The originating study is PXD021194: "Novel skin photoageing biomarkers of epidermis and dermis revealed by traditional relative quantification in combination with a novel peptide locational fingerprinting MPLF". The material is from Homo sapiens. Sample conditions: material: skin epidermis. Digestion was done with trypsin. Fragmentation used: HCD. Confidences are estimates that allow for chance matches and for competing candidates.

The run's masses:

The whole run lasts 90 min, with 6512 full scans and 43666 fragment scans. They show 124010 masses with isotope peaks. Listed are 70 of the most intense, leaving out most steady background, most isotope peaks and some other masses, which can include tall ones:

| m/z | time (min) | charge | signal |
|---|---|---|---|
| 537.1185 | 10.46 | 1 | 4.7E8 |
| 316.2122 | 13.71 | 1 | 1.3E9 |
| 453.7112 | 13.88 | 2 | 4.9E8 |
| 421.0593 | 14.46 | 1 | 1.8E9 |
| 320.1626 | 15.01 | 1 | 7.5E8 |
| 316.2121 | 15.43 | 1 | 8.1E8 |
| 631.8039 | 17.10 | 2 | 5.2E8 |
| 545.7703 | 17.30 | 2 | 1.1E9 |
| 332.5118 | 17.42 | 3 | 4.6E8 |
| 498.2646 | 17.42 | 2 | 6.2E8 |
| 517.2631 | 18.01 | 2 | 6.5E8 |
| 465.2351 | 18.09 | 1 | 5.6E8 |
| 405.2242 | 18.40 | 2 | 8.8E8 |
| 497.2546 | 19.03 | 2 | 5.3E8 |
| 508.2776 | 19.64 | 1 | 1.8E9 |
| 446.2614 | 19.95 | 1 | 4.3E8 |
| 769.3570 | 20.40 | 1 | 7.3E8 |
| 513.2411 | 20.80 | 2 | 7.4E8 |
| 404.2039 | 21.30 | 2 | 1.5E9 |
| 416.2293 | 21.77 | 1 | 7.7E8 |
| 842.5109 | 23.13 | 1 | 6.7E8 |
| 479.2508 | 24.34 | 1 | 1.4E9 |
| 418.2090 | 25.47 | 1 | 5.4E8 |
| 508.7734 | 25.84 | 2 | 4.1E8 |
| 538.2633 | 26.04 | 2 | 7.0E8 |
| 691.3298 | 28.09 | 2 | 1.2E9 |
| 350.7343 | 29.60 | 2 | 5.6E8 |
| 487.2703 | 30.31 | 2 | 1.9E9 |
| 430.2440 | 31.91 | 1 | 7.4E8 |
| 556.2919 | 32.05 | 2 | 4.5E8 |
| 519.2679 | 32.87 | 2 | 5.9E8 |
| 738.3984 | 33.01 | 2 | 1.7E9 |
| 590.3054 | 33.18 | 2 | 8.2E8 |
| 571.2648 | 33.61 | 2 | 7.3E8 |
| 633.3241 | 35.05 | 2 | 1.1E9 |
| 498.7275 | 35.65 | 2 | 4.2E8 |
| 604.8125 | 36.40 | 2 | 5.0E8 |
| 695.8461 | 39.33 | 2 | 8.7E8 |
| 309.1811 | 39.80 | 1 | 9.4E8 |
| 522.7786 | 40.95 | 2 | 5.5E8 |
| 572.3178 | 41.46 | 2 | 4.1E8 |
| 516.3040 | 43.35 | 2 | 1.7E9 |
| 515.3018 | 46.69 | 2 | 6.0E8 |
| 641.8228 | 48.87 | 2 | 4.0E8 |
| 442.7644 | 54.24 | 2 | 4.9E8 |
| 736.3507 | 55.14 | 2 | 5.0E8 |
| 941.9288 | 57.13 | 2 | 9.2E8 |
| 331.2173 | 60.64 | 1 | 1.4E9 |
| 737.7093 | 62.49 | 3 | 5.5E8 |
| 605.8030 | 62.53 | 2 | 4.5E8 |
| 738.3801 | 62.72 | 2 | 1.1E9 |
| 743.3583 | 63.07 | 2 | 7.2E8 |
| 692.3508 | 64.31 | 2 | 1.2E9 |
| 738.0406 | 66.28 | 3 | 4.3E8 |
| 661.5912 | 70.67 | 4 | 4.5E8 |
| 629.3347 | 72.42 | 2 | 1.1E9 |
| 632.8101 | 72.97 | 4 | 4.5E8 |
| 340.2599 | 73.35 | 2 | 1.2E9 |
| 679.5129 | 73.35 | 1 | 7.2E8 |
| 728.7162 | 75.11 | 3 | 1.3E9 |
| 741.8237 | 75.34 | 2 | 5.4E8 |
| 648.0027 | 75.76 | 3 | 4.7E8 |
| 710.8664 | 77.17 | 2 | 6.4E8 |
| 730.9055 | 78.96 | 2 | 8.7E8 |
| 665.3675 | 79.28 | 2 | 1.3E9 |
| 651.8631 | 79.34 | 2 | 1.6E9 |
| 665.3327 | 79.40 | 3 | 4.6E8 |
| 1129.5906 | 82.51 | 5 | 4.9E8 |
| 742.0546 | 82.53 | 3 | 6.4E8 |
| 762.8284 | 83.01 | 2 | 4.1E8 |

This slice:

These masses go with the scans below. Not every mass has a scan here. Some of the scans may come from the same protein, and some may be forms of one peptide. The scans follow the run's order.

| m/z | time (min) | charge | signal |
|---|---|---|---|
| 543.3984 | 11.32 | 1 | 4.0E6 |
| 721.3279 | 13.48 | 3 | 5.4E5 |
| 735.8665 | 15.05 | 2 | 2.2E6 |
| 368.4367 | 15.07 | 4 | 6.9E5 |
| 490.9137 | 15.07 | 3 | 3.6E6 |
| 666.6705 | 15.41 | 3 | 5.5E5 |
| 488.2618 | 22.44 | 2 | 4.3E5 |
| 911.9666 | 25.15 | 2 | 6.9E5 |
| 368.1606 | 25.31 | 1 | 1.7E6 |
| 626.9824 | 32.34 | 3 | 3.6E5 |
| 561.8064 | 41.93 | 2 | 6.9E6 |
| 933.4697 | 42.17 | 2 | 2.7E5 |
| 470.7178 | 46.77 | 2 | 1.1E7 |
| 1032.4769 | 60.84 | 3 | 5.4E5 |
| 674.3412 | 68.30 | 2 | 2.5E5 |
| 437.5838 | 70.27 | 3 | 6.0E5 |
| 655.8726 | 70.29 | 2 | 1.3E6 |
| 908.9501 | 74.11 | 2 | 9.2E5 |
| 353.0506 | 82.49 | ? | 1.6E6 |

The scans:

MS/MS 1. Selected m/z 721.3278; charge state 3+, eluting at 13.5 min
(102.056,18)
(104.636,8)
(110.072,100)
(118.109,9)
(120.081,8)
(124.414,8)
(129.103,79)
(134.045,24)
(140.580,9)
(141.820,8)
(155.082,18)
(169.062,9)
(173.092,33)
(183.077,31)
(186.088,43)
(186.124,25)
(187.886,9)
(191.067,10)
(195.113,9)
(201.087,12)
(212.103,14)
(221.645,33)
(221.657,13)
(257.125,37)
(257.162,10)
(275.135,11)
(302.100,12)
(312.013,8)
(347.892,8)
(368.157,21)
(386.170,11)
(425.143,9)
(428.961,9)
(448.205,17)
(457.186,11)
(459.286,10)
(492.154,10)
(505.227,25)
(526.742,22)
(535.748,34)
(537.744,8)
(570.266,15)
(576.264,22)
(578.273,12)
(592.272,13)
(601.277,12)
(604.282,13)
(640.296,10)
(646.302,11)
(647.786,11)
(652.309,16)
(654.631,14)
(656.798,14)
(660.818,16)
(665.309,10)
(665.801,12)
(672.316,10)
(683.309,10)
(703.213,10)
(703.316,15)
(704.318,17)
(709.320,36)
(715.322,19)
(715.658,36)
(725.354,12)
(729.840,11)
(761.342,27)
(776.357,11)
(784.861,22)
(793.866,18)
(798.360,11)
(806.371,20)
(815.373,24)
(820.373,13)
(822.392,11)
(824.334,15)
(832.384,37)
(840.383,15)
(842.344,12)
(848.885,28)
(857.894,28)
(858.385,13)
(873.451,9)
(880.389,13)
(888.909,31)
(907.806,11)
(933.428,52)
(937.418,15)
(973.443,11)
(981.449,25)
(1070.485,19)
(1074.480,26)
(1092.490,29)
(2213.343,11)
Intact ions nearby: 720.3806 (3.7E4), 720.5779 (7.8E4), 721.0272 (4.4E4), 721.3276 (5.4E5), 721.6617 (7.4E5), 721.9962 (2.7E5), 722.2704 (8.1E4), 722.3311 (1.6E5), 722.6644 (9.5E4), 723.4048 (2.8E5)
Ion assignments: 134.045 y1 +D; 191.067 y2 +G; 448.205 y4 +KE; 505.227 y5 +G; 576.264 y6 +A; 704.318 y7 +Q; 761.342 y8 +G; 832.384 y9 +A; 933.428 y10 +T; 1070.485 y11 +H; 535.748 y11(2+); 604.282 y12(2+) +H; 660.818 y13(2+) +I; 815.373 y16(2+) +GHD; 888.909 y17(2+) +F; 981.449 y19(2+) +GQ; 654.631 y19(3+); 201.087 b2 +EA; 386.170 b4 +GQ; 842.344 b8; 1092.490 b10 +IH; 665.801 b12(2+) +HT; 729.840 b14(2+) +AG; 793.866 b15(2+) +Q; 857.894 b17(2+) +AG; 302.100 y3-H2O; 526.742 y11-H2O(2+); 652.309 y13-NH3(2+); 709.320 y14-H2O(2+); 806.371 y16-H2O(2+); 880.389 y17-NH3(2+); 183.077 b2-H2O; 368.157 b4-H2O; 824.334 b8-H2O; 937.418 b9-H2O; 1074.480 b10-H2O; 537.744 b10-H2O(2+); 656.798 b12-H2O(2+); 784.861 b15-H2O(2+); 820.373 b16-H2O(2+); 848.885 b17-H2O(2+); 102.056 a1; 173.092 a2; 715.322 precursor-H2O(3+); 715.658 precursor-NH3(3+); 186.088 internal GQ; 186.124 internal GK; 257.125 internal AGQ; 257.162 internal AGK; 457.186 internal FGHD; 110.072 H immonium; 120.081 F immonium
Likeliest peptide: EAGQFGHDIHHTAGQAGKEGD
Posterior probability: 0.99
Lower-ranked matches: -

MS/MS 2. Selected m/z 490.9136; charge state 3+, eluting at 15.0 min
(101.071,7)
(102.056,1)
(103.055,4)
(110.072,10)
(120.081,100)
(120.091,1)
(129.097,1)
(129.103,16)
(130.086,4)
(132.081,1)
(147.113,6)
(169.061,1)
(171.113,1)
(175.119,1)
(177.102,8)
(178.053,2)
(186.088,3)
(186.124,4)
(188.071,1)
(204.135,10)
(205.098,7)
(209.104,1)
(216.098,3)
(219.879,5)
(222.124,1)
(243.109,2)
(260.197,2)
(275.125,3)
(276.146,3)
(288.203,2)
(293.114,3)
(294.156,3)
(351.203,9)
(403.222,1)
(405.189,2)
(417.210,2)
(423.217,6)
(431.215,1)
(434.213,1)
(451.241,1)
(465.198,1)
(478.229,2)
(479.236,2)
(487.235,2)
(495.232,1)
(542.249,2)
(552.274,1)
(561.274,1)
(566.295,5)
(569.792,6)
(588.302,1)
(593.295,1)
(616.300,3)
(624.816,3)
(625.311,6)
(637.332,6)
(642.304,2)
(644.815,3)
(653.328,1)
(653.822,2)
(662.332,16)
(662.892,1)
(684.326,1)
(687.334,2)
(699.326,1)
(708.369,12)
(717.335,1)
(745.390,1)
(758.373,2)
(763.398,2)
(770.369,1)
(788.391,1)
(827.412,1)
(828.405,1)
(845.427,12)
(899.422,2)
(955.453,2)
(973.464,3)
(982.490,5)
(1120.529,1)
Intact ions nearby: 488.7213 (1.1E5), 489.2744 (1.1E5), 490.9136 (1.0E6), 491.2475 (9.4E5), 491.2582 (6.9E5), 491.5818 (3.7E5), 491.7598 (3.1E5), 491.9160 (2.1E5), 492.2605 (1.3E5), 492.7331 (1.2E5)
Ion assignments: 147.113 y1 +K; 204.135 y2 +G; 351.203 y3 +F; 566.295 y5 +SQ; 637.332 y6 +A; 708.369 y7 +A; 845.427 y8 +H; 423.217 y8(2+); 982.490 y9 +H; 569.792 y11(2+) +GV; 662.332 y13(2+) +GQ; 205.098 b2 +FG; 1120.529 b11; 129.103 y1-H2O; 130.086 y1-NH3; 186.124 y2-H2O; 827.412 y8-H2O; 828.405 y8-NH3; 561.274 y11-NH3(2+); 624.816 y12-H2O(2+); 625.311 y12-NH3(2+); 653.328 y13-H2O(2+); 653.822 y13-NH3(2+); 177.102 a2; 186.088 internal GQ; 209.104 internal HA; 216.098 internal SQ; 243.109 internal GQG; 275.125 internal HH; 294.156 internal GVH; 431.215 internal GVHH; 101.071 Q immonium; 110.072 H immonium; 120.081 F immonium
Likeliest peptide: FGQGVHHAASQFGK
Posterior probability: 0.99
Lower-ranked matches: -

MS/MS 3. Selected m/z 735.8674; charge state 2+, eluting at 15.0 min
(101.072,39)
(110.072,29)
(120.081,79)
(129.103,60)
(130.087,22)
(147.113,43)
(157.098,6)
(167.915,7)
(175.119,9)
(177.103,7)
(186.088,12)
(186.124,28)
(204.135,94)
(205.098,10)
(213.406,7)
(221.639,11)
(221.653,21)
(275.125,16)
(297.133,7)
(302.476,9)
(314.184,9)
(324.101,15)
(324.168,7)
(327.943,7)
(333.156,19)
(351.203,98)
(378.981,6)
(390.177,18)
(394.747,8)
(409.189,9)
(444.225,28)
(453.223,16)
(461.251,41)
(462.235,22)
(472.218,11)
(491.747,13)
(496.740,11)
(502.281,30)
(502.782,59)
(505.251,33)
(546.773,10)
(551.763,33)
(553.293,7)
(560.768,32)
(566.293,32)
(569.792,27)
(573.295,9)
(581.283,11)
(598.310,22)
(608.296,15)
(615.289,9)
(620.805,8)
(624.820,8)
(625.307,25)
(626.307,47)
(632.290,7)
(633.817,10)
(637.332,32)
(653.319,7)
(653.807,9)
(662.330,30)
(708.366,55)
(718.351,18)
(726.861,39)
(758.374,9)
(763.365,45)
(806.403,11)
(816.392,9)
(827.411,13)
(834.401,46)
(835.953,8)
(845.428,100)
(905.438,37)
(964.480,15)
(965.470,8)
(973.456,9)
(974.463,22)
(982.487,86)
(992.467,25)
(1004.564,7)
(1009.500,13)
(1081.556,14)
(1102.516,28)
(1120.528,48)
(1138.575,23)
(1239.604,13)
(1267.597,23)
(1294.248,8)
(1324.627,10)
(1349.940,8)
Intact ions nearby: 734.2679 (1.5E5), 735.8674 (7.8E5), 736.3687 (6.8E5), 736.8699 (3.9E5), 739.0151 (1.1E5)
Same neutral mass as scan 2, at another charge and at about the same time. Recurring here: that scan's y3, y5, y6, y7, y8, y9, y11(2+) and y13(2+).
Ion assignments: 147.113 y1 +K; 204.135 y2 +G; 351.203 y3 +F; 566.293 y5 +SQ; 637.332 y6 +A; 708.366 y7 +A; 845.428 y8 +H; 982.487 y9 +H; 491.747 y9(2+); 1081.556 y10 +V; 1138.575 y11 +G; 569.792 y11(2+); 633.817 y12(2+) +Q; 662.330 y13(2+) +G; 205.098 b2 +FG; 333.156 b3 +Q; 390.177 b4 +G; 626.307 b6 +VH; 763.365 b7 +H; 834.401 b8 +A; 905.438 b9 +A; 453.223 b9(2+); 992.467 b10 +S; 496.740 b10(2+); 1120.528 b11 +Q; 560.768 b11(2+); 1267.597 b12 +F; 1324.627 b13 +G; 129.103 y1-H2O; 130.087 y1-NH3; 186.124 y2-H2O; 461.251 y4-H2O; 462.235 y4-NH3; 827.411 y8-H2O; 964.480 y9-H2O; 624.820 y12-H2O(2+); 472.218 b5-NH3; 608.296 b6-H2O; 816.392 b8-H2O; 409.189 b8-NH3(2+); 974.463 b10-H2O; 1102.516 b11-H2O; 551.763 b11-H2O(2+); 653.807 b13-H2O(2+); 177.103 a2; 598.310 a6; 806.403 a8; 1239.604 a12; 726.861 precursor-H2O(2+); 157.098 internal GV; 186.088 internal GQ; 275.125 internal HH; 101.072 Q immonium; 110.072 H immonium; 120.081 F immonium
Likeliest peptide: FGQGVHHAASQFGK
Posterior probability: 0.99
Lower-ranked matches: -

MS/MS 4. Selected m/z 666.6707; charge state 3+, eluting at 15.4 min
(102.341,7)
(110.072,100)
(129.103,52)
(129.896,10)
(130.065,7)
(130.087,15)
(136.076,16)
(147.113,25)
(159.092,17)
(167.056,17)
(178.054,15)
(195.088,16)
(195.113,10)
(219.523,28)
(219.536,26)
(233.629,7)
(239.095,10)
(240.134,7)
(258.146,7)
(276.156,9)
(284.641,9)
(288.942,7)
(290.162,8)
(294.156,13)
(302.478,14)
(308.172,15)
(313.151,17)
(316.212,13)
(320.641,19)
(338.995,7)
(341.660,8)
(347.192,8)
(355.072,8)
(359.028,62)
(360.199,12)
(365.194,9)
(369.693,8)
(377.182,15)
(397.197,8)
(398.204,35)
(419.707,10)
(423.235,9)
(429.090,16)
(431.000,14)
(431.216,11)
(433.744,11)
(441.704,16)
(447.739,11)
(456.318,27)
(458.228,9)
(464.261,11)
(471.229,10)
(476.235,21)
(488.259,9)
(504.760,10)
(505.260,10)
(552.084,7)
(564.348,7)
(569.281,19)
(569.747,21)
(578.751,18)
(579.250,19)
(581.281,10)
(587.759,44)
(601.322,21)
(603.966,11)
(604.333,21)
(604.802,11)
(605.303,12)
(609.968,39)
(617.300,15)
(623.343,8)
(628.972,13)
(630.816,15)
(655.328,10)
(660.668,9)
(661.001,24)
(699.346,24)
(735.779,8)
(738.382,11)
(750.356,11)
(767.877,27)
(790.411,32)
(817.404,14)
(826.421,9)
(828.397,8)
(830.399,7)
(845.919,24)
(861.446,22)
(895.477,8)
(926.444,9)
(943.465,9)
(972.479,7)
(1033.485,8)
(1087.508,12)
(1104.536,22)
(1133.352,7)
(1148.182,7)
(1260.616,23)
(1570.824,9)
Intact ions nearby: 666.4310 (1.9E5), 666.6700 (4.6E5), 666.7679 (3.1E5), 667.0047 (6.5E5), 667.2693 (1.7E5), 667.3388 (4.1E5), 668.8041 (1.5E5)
Ion assignments: 147.113 y1 +K; 276.156 y2 +E; 347.192 y3 +A; 476.235 y4 +E; 604.333 y5 +K; 790.411 y6 +W; 861.446 y7 +A; 1104.536 y9 +NE; 1260.616 y11 +GV; 630.816 y11(2+); 699.346 y12(2+) +H; 767.877 y13(2+) +H; 817.404 y14(2+) +V; 845.919 y15(2+) +G; 609.968 y16(3+) +H; 628.972 y17(3+) +G; 308.172 b3 +LGH; 365.194 b4 +G; 464.261 b5 +V; 601.322 b6 +H; 738.382 b7 +H; 369.693 b7(2+); 398.204 b8(2+) +G; 447.739 b9(2+) +V; 504.760 b10(2+) +N; 569.281 b11(2+) +E; 604.802 b12(2+) +A; 926.444 b17(2+); 129.103 y1-H2O; 130.087 y1-NH3; 258.146 y2-H2O; 458.228 y4-H2O; 294.156 y5-NH3(2+); 972.479 y8-H2O; 1087.508 y9-NH3; 290.162 b3-H2O; 660.668 precursor-H2O(3+); 661.001 precursor-NH3(3+); 195.088 internal GH; 431.216 internal HGVH; 110.072 H immonium; 159.092 W immonium; 505.260 b10(2+) iso1; 605.303 b12(2+) iso1
Likeliest peptide: LGHGVHHGVNEAWKEAEK
Posterior probability: 0.99
Lower-ranked matches: -

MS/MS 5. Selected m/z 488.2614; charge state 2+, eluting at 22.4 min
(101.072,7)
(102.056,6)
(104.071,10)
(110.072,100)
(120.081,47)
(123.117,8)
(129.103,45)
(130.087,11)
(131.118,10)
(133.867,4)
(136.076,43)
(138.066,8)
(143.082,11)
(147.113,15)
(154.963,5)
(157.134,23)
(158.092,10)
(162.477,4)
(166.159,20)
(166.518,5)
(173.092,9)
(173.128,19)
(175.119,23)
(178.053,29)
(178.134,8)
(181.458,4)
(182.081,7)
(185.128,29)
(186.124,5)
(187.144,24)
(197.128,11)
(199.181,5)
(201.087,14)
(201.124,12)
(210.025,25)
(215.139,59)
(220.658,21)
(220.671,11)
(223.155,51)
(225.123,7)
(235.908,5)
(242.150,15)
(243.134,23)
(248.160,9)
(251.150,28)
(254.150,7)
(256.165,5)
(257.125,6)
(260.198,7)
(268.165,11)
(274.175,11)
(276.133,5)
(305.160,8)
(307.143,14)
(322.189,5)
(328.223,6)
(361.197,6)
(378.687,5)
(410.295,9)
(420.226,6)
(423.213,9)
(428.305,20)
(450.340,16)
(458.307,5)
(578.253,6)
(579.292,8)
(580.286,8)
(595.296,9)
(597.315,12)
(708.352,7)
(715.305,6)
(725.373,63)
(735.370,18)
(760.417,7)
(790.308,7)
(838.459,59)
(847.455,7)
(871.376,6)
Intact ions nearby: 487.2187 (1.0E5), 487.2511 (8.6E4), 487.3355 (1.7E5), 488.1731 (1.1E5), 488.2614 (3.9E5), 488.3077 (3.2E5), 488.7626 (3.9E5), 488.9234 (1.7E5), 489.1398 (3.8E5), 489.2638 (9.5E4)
Ion assignments: 175.119 y1 +R; 322.189 y2 +F; 597.315 y4 +QF; 725.373 y5 +Q; 838.459 y6 +L; 251.150 b2 +HL; 158.092 y1-NH3; 305.160 y2-NH3; 580.286 y4-NH3; 708.352 y5-NH3; 361.197 b3-H2O; 223.155 a2; 101.072 Q immonium; 110.072 H immonium; 120.081 F immonium
Likeliest peptide: HLQQFFR
Posterior probability: 0.99
Lower-ranked matches: -

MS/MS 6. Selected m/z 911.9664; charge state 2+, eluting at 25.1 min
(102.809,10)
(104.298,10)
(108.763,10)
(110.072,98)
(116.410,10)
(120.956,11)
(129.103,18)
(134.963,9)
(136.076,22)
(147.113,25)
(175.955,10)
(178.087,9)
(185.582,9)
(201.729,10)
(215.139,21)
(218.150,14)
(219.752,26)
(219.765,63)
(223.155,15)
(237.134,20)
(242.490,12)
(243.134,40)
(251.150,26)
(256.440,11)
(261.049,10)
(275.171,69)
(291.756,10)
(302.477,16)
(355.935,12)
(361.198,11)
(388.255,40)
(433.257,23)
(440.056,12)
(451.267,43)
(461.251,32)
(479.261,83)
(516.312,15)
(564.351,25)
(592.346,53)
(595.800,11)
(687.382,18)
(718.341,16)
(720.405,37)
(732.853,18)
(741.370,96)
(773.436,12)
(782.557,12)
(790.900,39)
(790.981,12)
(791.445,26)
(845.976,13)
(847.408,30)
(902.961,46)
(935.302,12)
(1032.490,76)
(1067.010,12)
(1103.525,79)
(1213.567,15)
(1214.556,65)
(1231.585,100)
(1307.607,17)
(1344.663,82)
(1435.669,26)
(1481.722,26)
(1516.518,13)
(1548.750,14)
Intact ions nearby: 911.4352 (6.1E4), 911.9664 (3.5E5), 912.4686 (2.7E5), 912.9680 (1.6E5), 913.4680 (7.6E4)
Ion assignments: 147.113 y1 +K; 218.150 y2 +A; 275.171 y3 +G; 388.255 y4 +I; 516.312 y5 +Q; 687.382 y7 +GN; 847.408 y8 +C[Carbamidomethyl]; 1032.490 y10 +GQ; 1103.525 y11 +A; 1231.585 y12 +Q; 1344.663 y13 +I; 1481.722 y14 +H; 741.370 y14(2+); 790.900 y15(2+) +V; 243.134 b2 +EI; 479.261 b4 +VH; 592.346 b5 +I; 720.405 b6 +Q; 791.445 b7 +A; 1307.607 b12; 1435.669 b13 +Q; 718.341 b13(2+); 1548.750 b14 +I; 129.103 y1-H2O; 1214.556 y12-NH3; 732.853 y14-NH3(2+); 461.251 b4-H2O; 773.436 b7-H2O; 215.139 a2; 451.267 a4; 564.351 a5; 902.961 precursor-H2O(2+); 223.155 internal HI-CO; 237.134 internal VH; 251.150 internal HI; 110.072 H immonium
Likeliest peptide: EIVHIQAGQC[Carbamidomethyl]GNQIGAK
Posterior probability: 0.50
Lower-ranked matches: EIVHLQAGQC[Carbamidomethyl]GNQIGAK (0.50)
Mass alone cannot separate the I and L versions.

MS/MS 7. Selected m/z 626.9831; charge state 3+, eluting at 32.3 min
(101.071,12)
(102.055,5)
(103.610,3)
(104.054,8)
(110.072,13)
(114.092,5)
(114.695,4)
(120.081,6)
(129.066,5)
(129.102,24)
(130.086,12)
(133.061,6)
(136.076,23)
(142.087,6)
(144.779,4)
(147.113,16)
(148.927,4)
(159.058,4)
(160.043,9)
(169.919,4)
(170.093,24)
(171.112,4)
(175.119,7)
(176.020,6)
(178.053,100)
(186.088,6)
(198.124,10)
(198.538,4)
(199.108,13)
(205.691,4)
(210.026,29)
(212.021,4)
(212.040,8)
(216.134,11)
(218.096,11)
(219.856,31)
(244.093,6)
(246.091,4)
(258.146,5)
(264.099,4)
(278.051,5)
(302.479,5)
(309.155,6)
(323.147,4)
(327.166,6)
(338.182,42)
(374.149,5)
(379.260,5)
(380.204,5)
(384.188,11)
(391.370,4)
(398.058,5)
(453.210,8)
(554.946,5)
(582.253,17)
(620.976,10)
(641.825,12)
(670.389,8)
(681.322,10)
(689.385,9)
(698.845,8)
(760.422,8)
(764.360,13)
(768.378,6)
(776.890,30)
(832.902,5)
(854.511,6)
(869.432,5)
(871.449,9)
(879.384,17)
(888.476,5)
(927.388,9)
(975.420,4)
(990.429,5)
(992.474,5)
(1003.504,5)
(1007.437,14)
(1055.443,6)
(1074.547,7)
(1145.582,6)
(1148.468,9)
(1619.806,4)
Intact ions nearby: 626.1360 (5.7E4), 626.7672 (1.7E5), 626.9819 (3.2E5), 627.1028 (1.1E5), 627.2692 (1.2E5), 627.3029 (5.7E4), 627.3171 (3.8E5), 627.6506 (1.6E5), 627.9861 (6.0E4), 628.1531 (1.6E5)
Ion assignments: 147.113 y1 +K; 689.385 y6; 760.422 y7 +A; 888.476 y8 +Q; 1003.504 y9 +D; 1074.547 y10 +A; 1145.582 y11 +A; 641.825 y12(2+) +H; 698.845 y13(2+) +N; 776.890 y15(2+) +GV; 869.432 y17(2+) +GQ; 142.087 b1 +[Formyl]-L; 199.108 b2 +G; 327.166 b3 +Q; 384.188 b4 +G; 129.102 y1-H2O; 130.086 y1-NH3; 258.146 y2-H2O; 871.449 y8-NH3; 768.378 y15-NH3(2+); 309.155 b3-H2O; 114.092 a1; 171.112 a2; 620.976 precursor-H2O(3+); 323.147 internal NHA; 101.071 Q immonium; 102.055 E immonium; 110.072 H immonium
Likeliest peptide: [Formyl]-LGQGVNHAADQAGKEVEK
Posterior probability: 0.85
Lower-ranked matches: -

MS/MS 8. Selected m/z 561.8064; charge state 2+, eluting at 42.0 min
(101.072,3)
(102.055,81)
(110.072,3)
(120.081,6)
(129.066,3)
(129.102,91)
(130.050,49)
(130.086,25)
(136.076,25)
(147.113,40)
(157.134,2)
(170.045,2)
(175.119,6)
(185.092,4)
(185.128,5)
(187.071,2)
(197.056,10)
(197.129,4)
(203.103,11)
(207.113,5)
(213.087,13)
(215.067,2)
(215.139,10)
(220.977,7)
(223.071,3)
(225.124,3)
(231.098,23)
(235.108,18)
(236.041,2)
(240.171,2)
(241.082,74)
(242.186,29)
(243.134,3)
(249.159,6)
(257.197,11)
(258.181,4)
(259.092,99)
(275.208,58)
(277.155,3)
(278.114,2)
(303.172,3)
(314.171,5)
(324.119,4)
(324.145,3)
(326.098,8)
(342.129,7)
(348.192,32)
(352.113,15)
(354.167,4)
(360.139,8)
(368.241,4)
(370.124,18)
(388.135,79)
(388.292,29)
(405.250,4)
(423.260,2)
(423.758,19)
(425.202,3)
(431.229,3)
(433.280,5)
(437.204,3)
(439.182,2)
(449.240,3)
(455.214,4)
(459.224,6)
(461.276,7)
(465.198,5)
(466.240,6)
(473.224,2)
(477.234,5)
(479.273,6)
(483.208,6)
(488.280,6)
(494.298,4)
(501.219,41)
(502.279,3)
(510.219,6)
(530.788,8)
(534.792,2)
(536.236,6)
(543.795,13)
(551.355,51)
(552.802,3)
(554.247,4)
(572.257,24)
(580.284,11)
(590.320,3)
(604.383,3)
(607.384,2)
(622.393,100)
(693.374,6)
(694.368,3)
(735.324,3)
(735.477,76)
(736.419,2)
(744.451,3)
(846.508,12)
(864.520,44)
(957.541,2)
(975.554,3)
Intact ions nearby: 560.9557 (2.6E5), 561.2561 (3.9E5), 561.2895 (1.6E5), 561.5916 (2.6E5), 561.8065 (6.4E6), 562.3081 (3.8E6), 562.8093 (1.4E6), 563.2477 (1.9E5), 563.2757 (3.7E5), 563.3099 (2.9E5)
Ion assignments: 147.113 y1 +K; 423.260 y3 +LY; 551.355 y4 +K; 622.393 y5 +A; 735.477 y6 +I; 368.241 y6(2+); 864.520 y7 +E; 259.092 b2 +EE; 388.135 b3 +E; 501.219 b4 +I; 572.257 b5 +A; 129.102 y1-H2O; 130.086 y1-NH3; 405.250 y3-H2O; 846.508 y7-H2O; 423.758 y7-H2O(2+); 975.554 y8-H2O; 488.280 y8-H2O(2+); 241.082 b2-H2O; 370.124 b3-H2O; 483.208 b4-H2O; 554.247 b5-H2O; 102.055 a1; 231.098 a2; 360.139 a3; 473.224 a4; 552.802 precursor-H2O(2+); 157.134 internal IA-CO; 185.128 internal IA; 215.139 internal EI-CO; 225.124 internal EI-H2O; 242.186 internal KL; 243.134 internal EI; 249.159 internal LY-CO; 277.155 internal LY; 314.171 internal EIA; 136.076 Y immonium
Likeliest peptide: EEEIAKLYK
Posterior probability: 0.99
Lower-ranked matches: -

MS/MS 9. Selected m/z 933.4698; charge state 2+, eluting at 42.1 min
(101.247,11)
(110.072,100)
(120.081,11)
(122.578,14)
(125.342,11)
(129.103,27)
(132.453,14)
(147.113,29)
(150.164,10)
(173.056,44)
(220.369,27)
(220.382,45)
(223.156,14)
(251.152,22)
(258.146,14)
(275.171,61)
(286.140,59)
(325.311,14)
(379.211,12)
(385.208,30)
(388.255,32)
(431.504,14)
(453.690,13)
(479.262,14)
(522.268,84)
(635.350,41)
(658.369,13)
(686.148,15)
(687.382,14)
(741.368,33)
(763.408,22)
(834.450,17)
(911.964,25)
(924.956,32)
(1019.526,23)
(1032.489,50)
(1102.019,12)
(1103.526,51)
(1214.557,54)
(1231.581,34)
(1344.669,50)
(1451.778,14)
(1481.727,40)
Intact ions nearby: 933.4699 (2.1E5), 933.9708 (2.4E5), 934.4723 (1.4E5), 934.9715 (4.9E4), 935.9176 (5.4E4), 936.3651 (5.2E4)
Ion assignments: 147.113 y1 +K; 275.171 y3 +GA; 388.255 y4 +I; 687.382 y7 +GNQ; 1032.489 y10 +GQC[Carbamidomethyl]; 1103.526 y11 +A; 1231.581 y12 +Q; 1344.669 y13 +I; 1481.727 y14 +H; 741.368 y14(2+); 173.056 b1 +[Carbamyl]-E; 286.140 b2 +I; 385.208 b3 +V; 522.268 b4 +H; 635.350 b5 +I; 763.408 b6 +Q; 834.450 b7 +A; 1019.526 b9 +GQ; 129.103 y1-H2O; 1214.557 y12-NH3; 258.146 a2; 924.956 precursor-NH3(2+); 223.156 internal HI-CO; 251.152 internal HI; 379.211 internal HIQ; 110.072 H immonium
Likeliest peptide: [Carbamyl]-EIVHIQAGQC[Carbamidomethyl]GNQIGAK
Posterior probability: 0.45
Lower-ranked matches: [Carbamyl]-EIVHLQAGQC[Carbamidomethyl]GNQIGAK (0.45)
Mass alone cannot separate the I and L versions.

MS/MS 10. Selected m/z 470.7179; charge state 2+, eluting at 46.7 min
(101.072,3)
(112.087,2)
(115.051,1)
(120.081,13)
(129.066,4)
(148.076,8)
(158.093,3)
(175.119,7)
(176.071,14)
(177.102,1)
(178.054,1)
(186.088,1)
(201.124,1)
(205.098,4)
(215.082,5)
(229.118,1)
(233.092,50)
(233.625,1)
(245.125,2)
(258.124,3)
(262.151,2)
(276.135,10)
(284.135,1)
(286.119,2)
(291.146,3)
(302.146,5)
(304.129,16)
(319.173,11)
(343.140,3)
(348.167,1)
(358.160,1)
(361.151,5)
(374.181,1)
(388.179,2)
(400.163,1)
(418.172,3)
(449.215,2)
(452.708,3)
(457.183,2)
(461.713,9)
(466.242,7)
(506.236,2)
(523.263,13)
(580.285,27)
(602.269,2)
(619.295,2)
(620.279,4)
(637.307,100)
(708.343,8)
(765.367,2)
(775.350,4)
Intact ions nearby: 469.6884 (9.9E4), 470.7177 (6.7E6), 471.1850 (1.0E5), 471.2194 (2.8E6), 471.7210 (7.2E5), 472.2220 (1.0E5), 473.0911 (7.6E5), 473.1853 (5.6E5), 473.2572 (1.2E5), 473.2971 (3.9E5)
Ion assignments: 175.119 y1 +R; 466.242 y3 +YQ; 523.263 y4 +G; 637.307 y5 +N; 304.129 b2 +K[Formyl]M[Oxidation]; 418.172 b3 +N; 158.093 y1-NH3; 449.215 y3-NH3; 506.236 y4-NH3; 620.279 y5-NH3; 286.119 b2-H2O; 400.163 b3-H2O; 457.183 b4-H2O; 276.135 a2; 461.713 precursor-H2O(2+); 101.072 Q immonium; 112.087 R-NH3 immonium
Likeliest peptide: K[Formyl]M[Oxidation]NGYQR
Posterior probability: 0.70
Lower-ranked matches: [Formyl]-KM[Oxidation]NGYQR (0.15)
The site of the modification is ambiguous.

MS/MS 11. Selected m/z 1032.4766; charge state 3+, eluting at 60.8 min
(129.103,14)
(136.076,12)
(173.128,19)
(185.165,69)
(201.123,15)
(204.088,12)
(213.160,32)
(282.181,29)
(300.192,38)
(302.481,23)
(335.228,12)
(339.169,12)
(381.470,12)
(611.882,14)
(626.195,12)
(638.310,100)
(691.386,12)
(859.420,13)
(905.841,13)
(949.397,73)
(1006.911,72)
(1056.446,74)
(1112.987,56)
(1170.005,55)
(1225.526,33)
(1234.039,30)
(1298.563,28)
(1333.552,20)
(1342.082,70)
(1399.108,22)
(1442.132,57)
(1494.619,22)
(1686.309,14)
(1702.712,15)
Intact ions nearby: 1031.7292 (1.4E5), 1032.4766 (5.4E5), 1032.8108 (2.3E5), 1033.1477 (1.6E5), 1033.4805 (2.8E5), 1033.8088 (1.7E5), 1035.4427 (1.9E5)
Ion assignments: 638.310 y6; 1494.619 y14; 949.397 y17(2+) +C[Carbamidomethyl]SR; 1006.911 y18(2+) +D; 1056.446 y19(2+) +V; 1112.987 y20(2+) +L; 1170.005 y21(2+) +N; 1234.039 y22(2+) +Q; 1298.563 y23(2+) +E; 1342.082 y24(2+) +S; 1442.132 y26(2+) +SL; 213.160 b2 +LV; 300.192 b3 +S; 1225.526 y22-NH3(2+); 1333.552 y24-NH3(2+); 282.181 b3-H2O; 185.165 a2; 173.128 internal SL-CO; 201.123 internal SL
Likeliest peptide: LVSLSEQNLVDC[Carbamidomethyl]SRPQGNQGC[Carbamidomethyl]N[Deamidated]GGFMAR
Posterior probability: 0.75
Lower-ranked matches: LVSLSEQNLVDC[Carbamidomethyl]SRPQGN[Deamidated]QGC[Carbamidomethyl]NGGFMAR (0.10)
The site of the modification is ambiguous.

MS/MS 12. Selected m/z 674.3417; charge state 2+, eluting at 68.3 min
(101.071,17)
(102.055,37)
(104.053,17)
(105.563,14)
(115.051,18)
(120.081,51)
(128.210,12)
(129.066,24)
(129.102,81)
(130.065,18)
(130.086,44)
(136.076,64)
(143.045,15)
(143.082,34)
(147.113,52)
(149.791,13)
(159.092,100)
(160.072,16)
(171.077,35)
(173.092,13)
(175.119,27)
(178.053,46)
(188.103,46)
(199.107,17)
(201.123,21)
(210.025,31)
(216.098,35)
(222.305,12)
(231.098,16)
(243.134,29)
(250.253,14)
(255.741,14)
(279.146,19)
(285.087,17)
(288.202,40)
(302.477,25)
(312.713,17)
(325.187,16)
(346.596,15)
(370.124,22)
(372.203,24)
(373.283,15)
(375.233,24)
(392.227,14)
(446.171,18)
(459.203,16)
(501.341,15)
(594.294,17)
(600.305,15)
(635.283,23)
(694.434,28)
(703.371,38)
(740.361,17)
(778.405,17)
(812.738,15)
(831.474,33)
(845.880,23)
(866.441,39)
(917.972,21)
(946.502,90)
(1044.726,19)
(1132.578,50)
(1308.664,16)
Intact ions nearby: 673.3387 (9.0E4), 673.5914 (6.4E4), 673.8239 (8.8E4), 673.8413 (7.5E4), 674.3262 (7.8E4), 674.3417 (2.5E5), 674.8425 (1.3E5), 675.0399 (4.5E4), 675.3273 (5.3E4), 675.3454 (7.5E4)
Ion assignments: 147.113 y1 +K; 373.283 y3 +IL; 501.341 y4 +Q; 831.474 y7 +C[Carbamidomethyl]GL; 946.502 y8 +D; 1132.578 y9 +W; 216.098 b2 +NT; 129.102 y1-H2O; 130.086 y1-NH3; 188.103 a2; 446.171 internal DC[Carbamidomethyl]GL; 459.203 internal C[Carbamidomethyl]GLQ; 101.071 Q immonium; 159.092 W immonium
Likeliest peptide: NTWDC[Carbamidomethyl]GLQILK
Posterior probability: 0.90
Lower-ranked matches: -

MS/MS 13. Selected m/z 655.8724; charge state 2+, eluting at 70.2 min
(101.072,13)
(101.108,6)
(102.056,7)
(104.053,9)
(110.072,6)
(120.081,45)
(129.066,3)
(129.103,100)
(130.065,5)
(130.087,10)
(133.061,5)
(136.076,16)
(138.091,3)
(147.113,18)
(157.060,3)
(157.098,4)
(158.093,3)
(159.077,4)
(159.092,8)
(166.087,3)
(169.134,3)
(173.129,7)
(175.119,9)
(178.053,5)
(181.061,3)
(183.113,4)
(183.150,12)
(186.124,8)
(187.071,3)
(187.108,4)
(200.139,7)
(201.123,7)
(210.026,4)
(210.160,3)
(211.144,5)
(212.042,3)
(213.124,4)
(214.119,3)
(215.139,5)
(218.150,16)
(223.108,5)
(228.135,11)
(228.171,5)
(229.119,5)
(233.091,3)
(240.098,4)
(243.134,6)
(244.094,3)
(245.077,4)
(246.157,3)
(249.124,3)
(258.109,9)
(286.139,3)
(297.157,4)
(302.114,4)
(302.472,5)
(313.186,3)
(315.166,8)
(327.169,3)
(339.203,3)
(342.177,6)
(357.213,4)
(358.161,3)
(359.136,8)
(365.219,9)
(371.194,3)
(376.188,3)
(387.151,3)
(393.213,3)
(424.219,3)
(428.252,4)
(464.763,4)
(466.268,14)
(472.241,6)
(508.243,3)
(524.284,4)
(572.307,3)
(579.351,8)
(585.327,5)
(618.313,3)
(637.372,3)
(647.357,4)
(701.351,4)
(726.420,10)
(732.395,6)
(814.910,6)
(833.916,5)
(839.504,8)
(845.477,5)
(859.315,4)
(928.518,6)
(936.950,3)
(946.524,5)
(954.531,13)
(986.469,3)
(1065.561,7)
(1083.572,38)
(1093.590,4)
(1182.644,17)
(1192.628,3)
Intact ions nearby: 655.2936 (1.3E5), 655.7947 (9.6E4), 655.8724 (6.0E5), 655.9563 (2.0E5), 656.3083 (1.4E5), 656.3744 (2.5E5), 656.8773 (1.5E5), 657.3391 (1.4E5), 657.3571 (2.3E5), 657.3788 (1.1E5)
Ion assignments: 147.113 y1 +K; 218.150 y2 +A; 365.219 y3 +F; 466.268 y4 +T; 579.351 y5 +L; 726.420 y6 +F; 839.504 y7 +L; 954.531 y8 +D; 1083.572 y9 +E; 1182.644 y10 +V; 228.171 b2 +KV; 357.213 b3 +E; 472.241 b4 +D; 585.327 b5 +L; 732.395 b6 +F; 845.477 b7 +L; 946.524 b8 +T; 1093.590 b9 +F; 129.103 y1-H2O; 130.087 y1-NH3; 200.139 y2-H2O; 201.123 y2-NH3; 1065.561 y9-H2O; 210.160 b2-H2O; 211.144 b2-NH3; 339.203 b3-H2O; 928.518 b8-H2O; 464.763 b8-H2O(2+); 101.108 a1; 647.357 precursor-NH3(2+); 358.161 internal EDL; 376.188 internal DLF; 102.056 E immonium; 120.081 F immonium
Likeliest peptide: KVEDLFLTFAK
Posterior probability: 0.99
Lower-ranked matches: -

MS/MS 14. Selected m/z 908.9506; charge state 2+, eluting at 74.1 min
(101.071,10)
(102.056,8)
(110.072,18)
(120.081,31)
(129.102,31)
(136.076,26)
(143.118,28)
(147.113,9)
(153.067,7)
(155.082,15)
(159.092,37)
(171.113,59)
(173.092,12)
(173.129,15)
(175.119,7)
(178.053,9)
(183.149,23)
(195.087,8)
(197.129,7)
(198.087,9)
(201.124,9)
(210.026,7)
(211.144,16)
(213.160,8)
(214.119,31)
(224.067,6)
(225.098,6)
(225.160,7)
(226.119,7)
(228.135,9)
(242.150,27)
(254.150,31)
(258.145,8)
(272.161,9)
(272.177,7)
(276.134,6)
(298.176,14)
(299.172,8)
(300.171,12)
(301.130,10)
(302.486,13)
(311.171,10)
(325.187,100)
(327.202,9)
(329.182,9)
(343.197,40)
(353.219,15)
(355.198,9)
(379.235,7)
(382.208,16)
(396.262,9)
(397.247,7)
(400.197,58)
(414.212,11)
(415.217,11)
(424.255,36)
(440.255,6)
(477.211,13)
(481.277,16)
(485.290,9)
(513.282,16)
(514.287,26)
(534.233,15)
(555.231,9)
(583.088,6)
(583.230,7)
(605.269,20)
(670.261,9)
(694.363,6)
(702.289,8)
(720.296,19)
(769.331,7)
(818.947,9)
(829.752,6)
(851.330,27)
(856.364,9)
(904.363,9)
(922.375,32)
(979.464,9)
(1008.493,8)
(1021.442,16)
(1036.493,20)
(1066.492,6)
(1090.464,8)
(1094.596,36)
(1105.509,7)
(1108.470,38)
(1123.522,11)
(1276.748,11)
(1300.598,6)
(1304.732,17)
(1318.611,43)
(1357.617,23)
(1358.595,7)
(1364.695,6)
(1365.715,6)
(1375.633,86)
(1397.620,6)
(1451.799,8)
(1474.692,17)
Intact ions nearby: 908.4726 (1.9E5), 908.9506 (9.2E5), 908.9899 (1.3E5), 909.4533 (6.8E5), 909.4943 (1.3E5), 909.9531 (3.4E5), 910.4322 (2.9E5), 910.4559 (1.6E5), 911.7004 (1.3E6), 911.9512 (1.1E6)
Ion assignments: 477.211 y4; 534.233 y5 +G; 605.269 y6 +A; 720.296 y7 +D; 851.330 y8 +M; 922.375 y9 +A; 1021.442 y10 +V; 1108.470 y11 +S; 1318.611 y13 +PI; 1375.633 y14 +G; 1474.692 y15 +V; 171.113 b2 +AV; 242.150 b3 +A; 343.197 b4 +T; 702.289 y7-H2O; 904.363 y9-H2O; 1090.464 y11-H2O; 1300.598 y13-H2O; 1357.617 y14-H2O; 325.187 b4-H2O; 424.255 b5-H2O; 481.277 b6-H2O; 143.118 a2; 155.082 internal GP; 173.092 internal AT; 173.129 internal TV-CO; 183.149 internal PI-CO; 195.087 internal GH; 201.124 internal TV; 211.144 internal PI; 225.098 internal HS; 254.150 internal VGP; 258.145 internal TVG; 272.161 internal VAT; 298.176 internal PIS; 329.182 internal ATVG; 355.198 internal TVGP; 397.247 internal PISV; 110.072 H immonium; 120.081 F immonium
Likeliest peptide: AVATVGPISVAMDAGHSSF
Posterior probability: 0.99
Lower-ranked matches: -

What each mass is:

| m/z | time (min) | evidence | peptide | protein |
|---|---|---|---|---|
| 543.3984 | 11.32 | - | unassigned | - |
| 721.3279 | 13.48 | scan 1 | EAGQFGHDIHHTAGQAGKEGD | SBSN |
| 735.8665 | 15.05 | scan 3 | FGQGVHHAASQFGK | SBSN |
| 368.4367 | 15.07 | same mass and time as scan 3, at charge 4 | FGQGVHHAASQFGK | SBSN |
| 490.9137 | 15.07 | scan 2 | FGQGVHHAASQFGK | SBSN |
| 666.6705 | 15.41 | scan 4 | LGHGVHHGVNEAWKEAEK | SBSN |
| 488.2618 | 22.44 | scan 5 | HLQQFFR | SPTAN1 |
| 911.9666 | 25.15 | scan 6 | EIVHIQAGQC[Carbamidomethyl]GNQIGAK (I or L uncertain) | TUBB4B (or a close relative) |
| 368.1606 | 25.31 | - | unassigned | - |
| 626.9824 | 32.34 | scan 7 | [Formyl]-LGQGVNHAADQAGKEVEK | SBSN |
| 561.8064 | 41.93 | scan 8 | EEEIAKLYK | KIF5B |
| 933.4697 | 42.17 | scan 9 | [Carbamyl]-EIVHIQAGQC[Carbamidomethyl]GNQIGAK (I or L uncertain) | TUBB4B (or a close relative) |
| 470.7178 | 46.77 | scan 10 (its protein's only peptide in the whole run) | K[Formyl]M[Oxidation]NGYQR (site uncertain) | CCDC146 (rests on one peptide) |
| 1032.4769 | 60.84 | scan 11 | LVSLSEQNLVDC[Carbamidomethyl]SRPQGNQGC[Carbamidomethyl]N[Deamidated]GGFMAR (site uncertain) | CTSV |
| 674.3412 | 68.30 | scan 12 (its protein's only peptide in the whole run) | NTWDC[Carbamidomethyl]GLQILK | SLC25A1 (rests on one peptide) |
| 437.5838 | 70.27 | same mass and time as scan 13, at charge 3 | KVEDLFLTFAK | SPTAN1 |
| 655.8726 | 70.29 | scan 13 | KVEDLFLTFAK | SPTAN1 |
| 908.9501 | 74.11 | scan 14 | AVATVGPISVAMDAGHSSF | CTSV |
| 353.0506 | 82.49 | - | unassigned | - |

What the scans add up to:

- Scans 1, 2, 3, 4 and 7: 4 peptides of Suprabasin (SBSN, Q6UWP8). These scans cover residues 350-363, 368-385, 418-438 and 494-511 of its 590 residues.
- Scans 5 and 13: 2 peptides of Spectrin alpha chain, non-erythrocytic 1 (SPTAN1, Q13813). These scans cover residues 574-580 and 2088-2098 of its 2472 residues.
- Scans 11 and 14: 2 peptides of Cathepsin L2 (CTSV, O60911). These scans cover residues 158-185 and 239-257 of its 334 residues.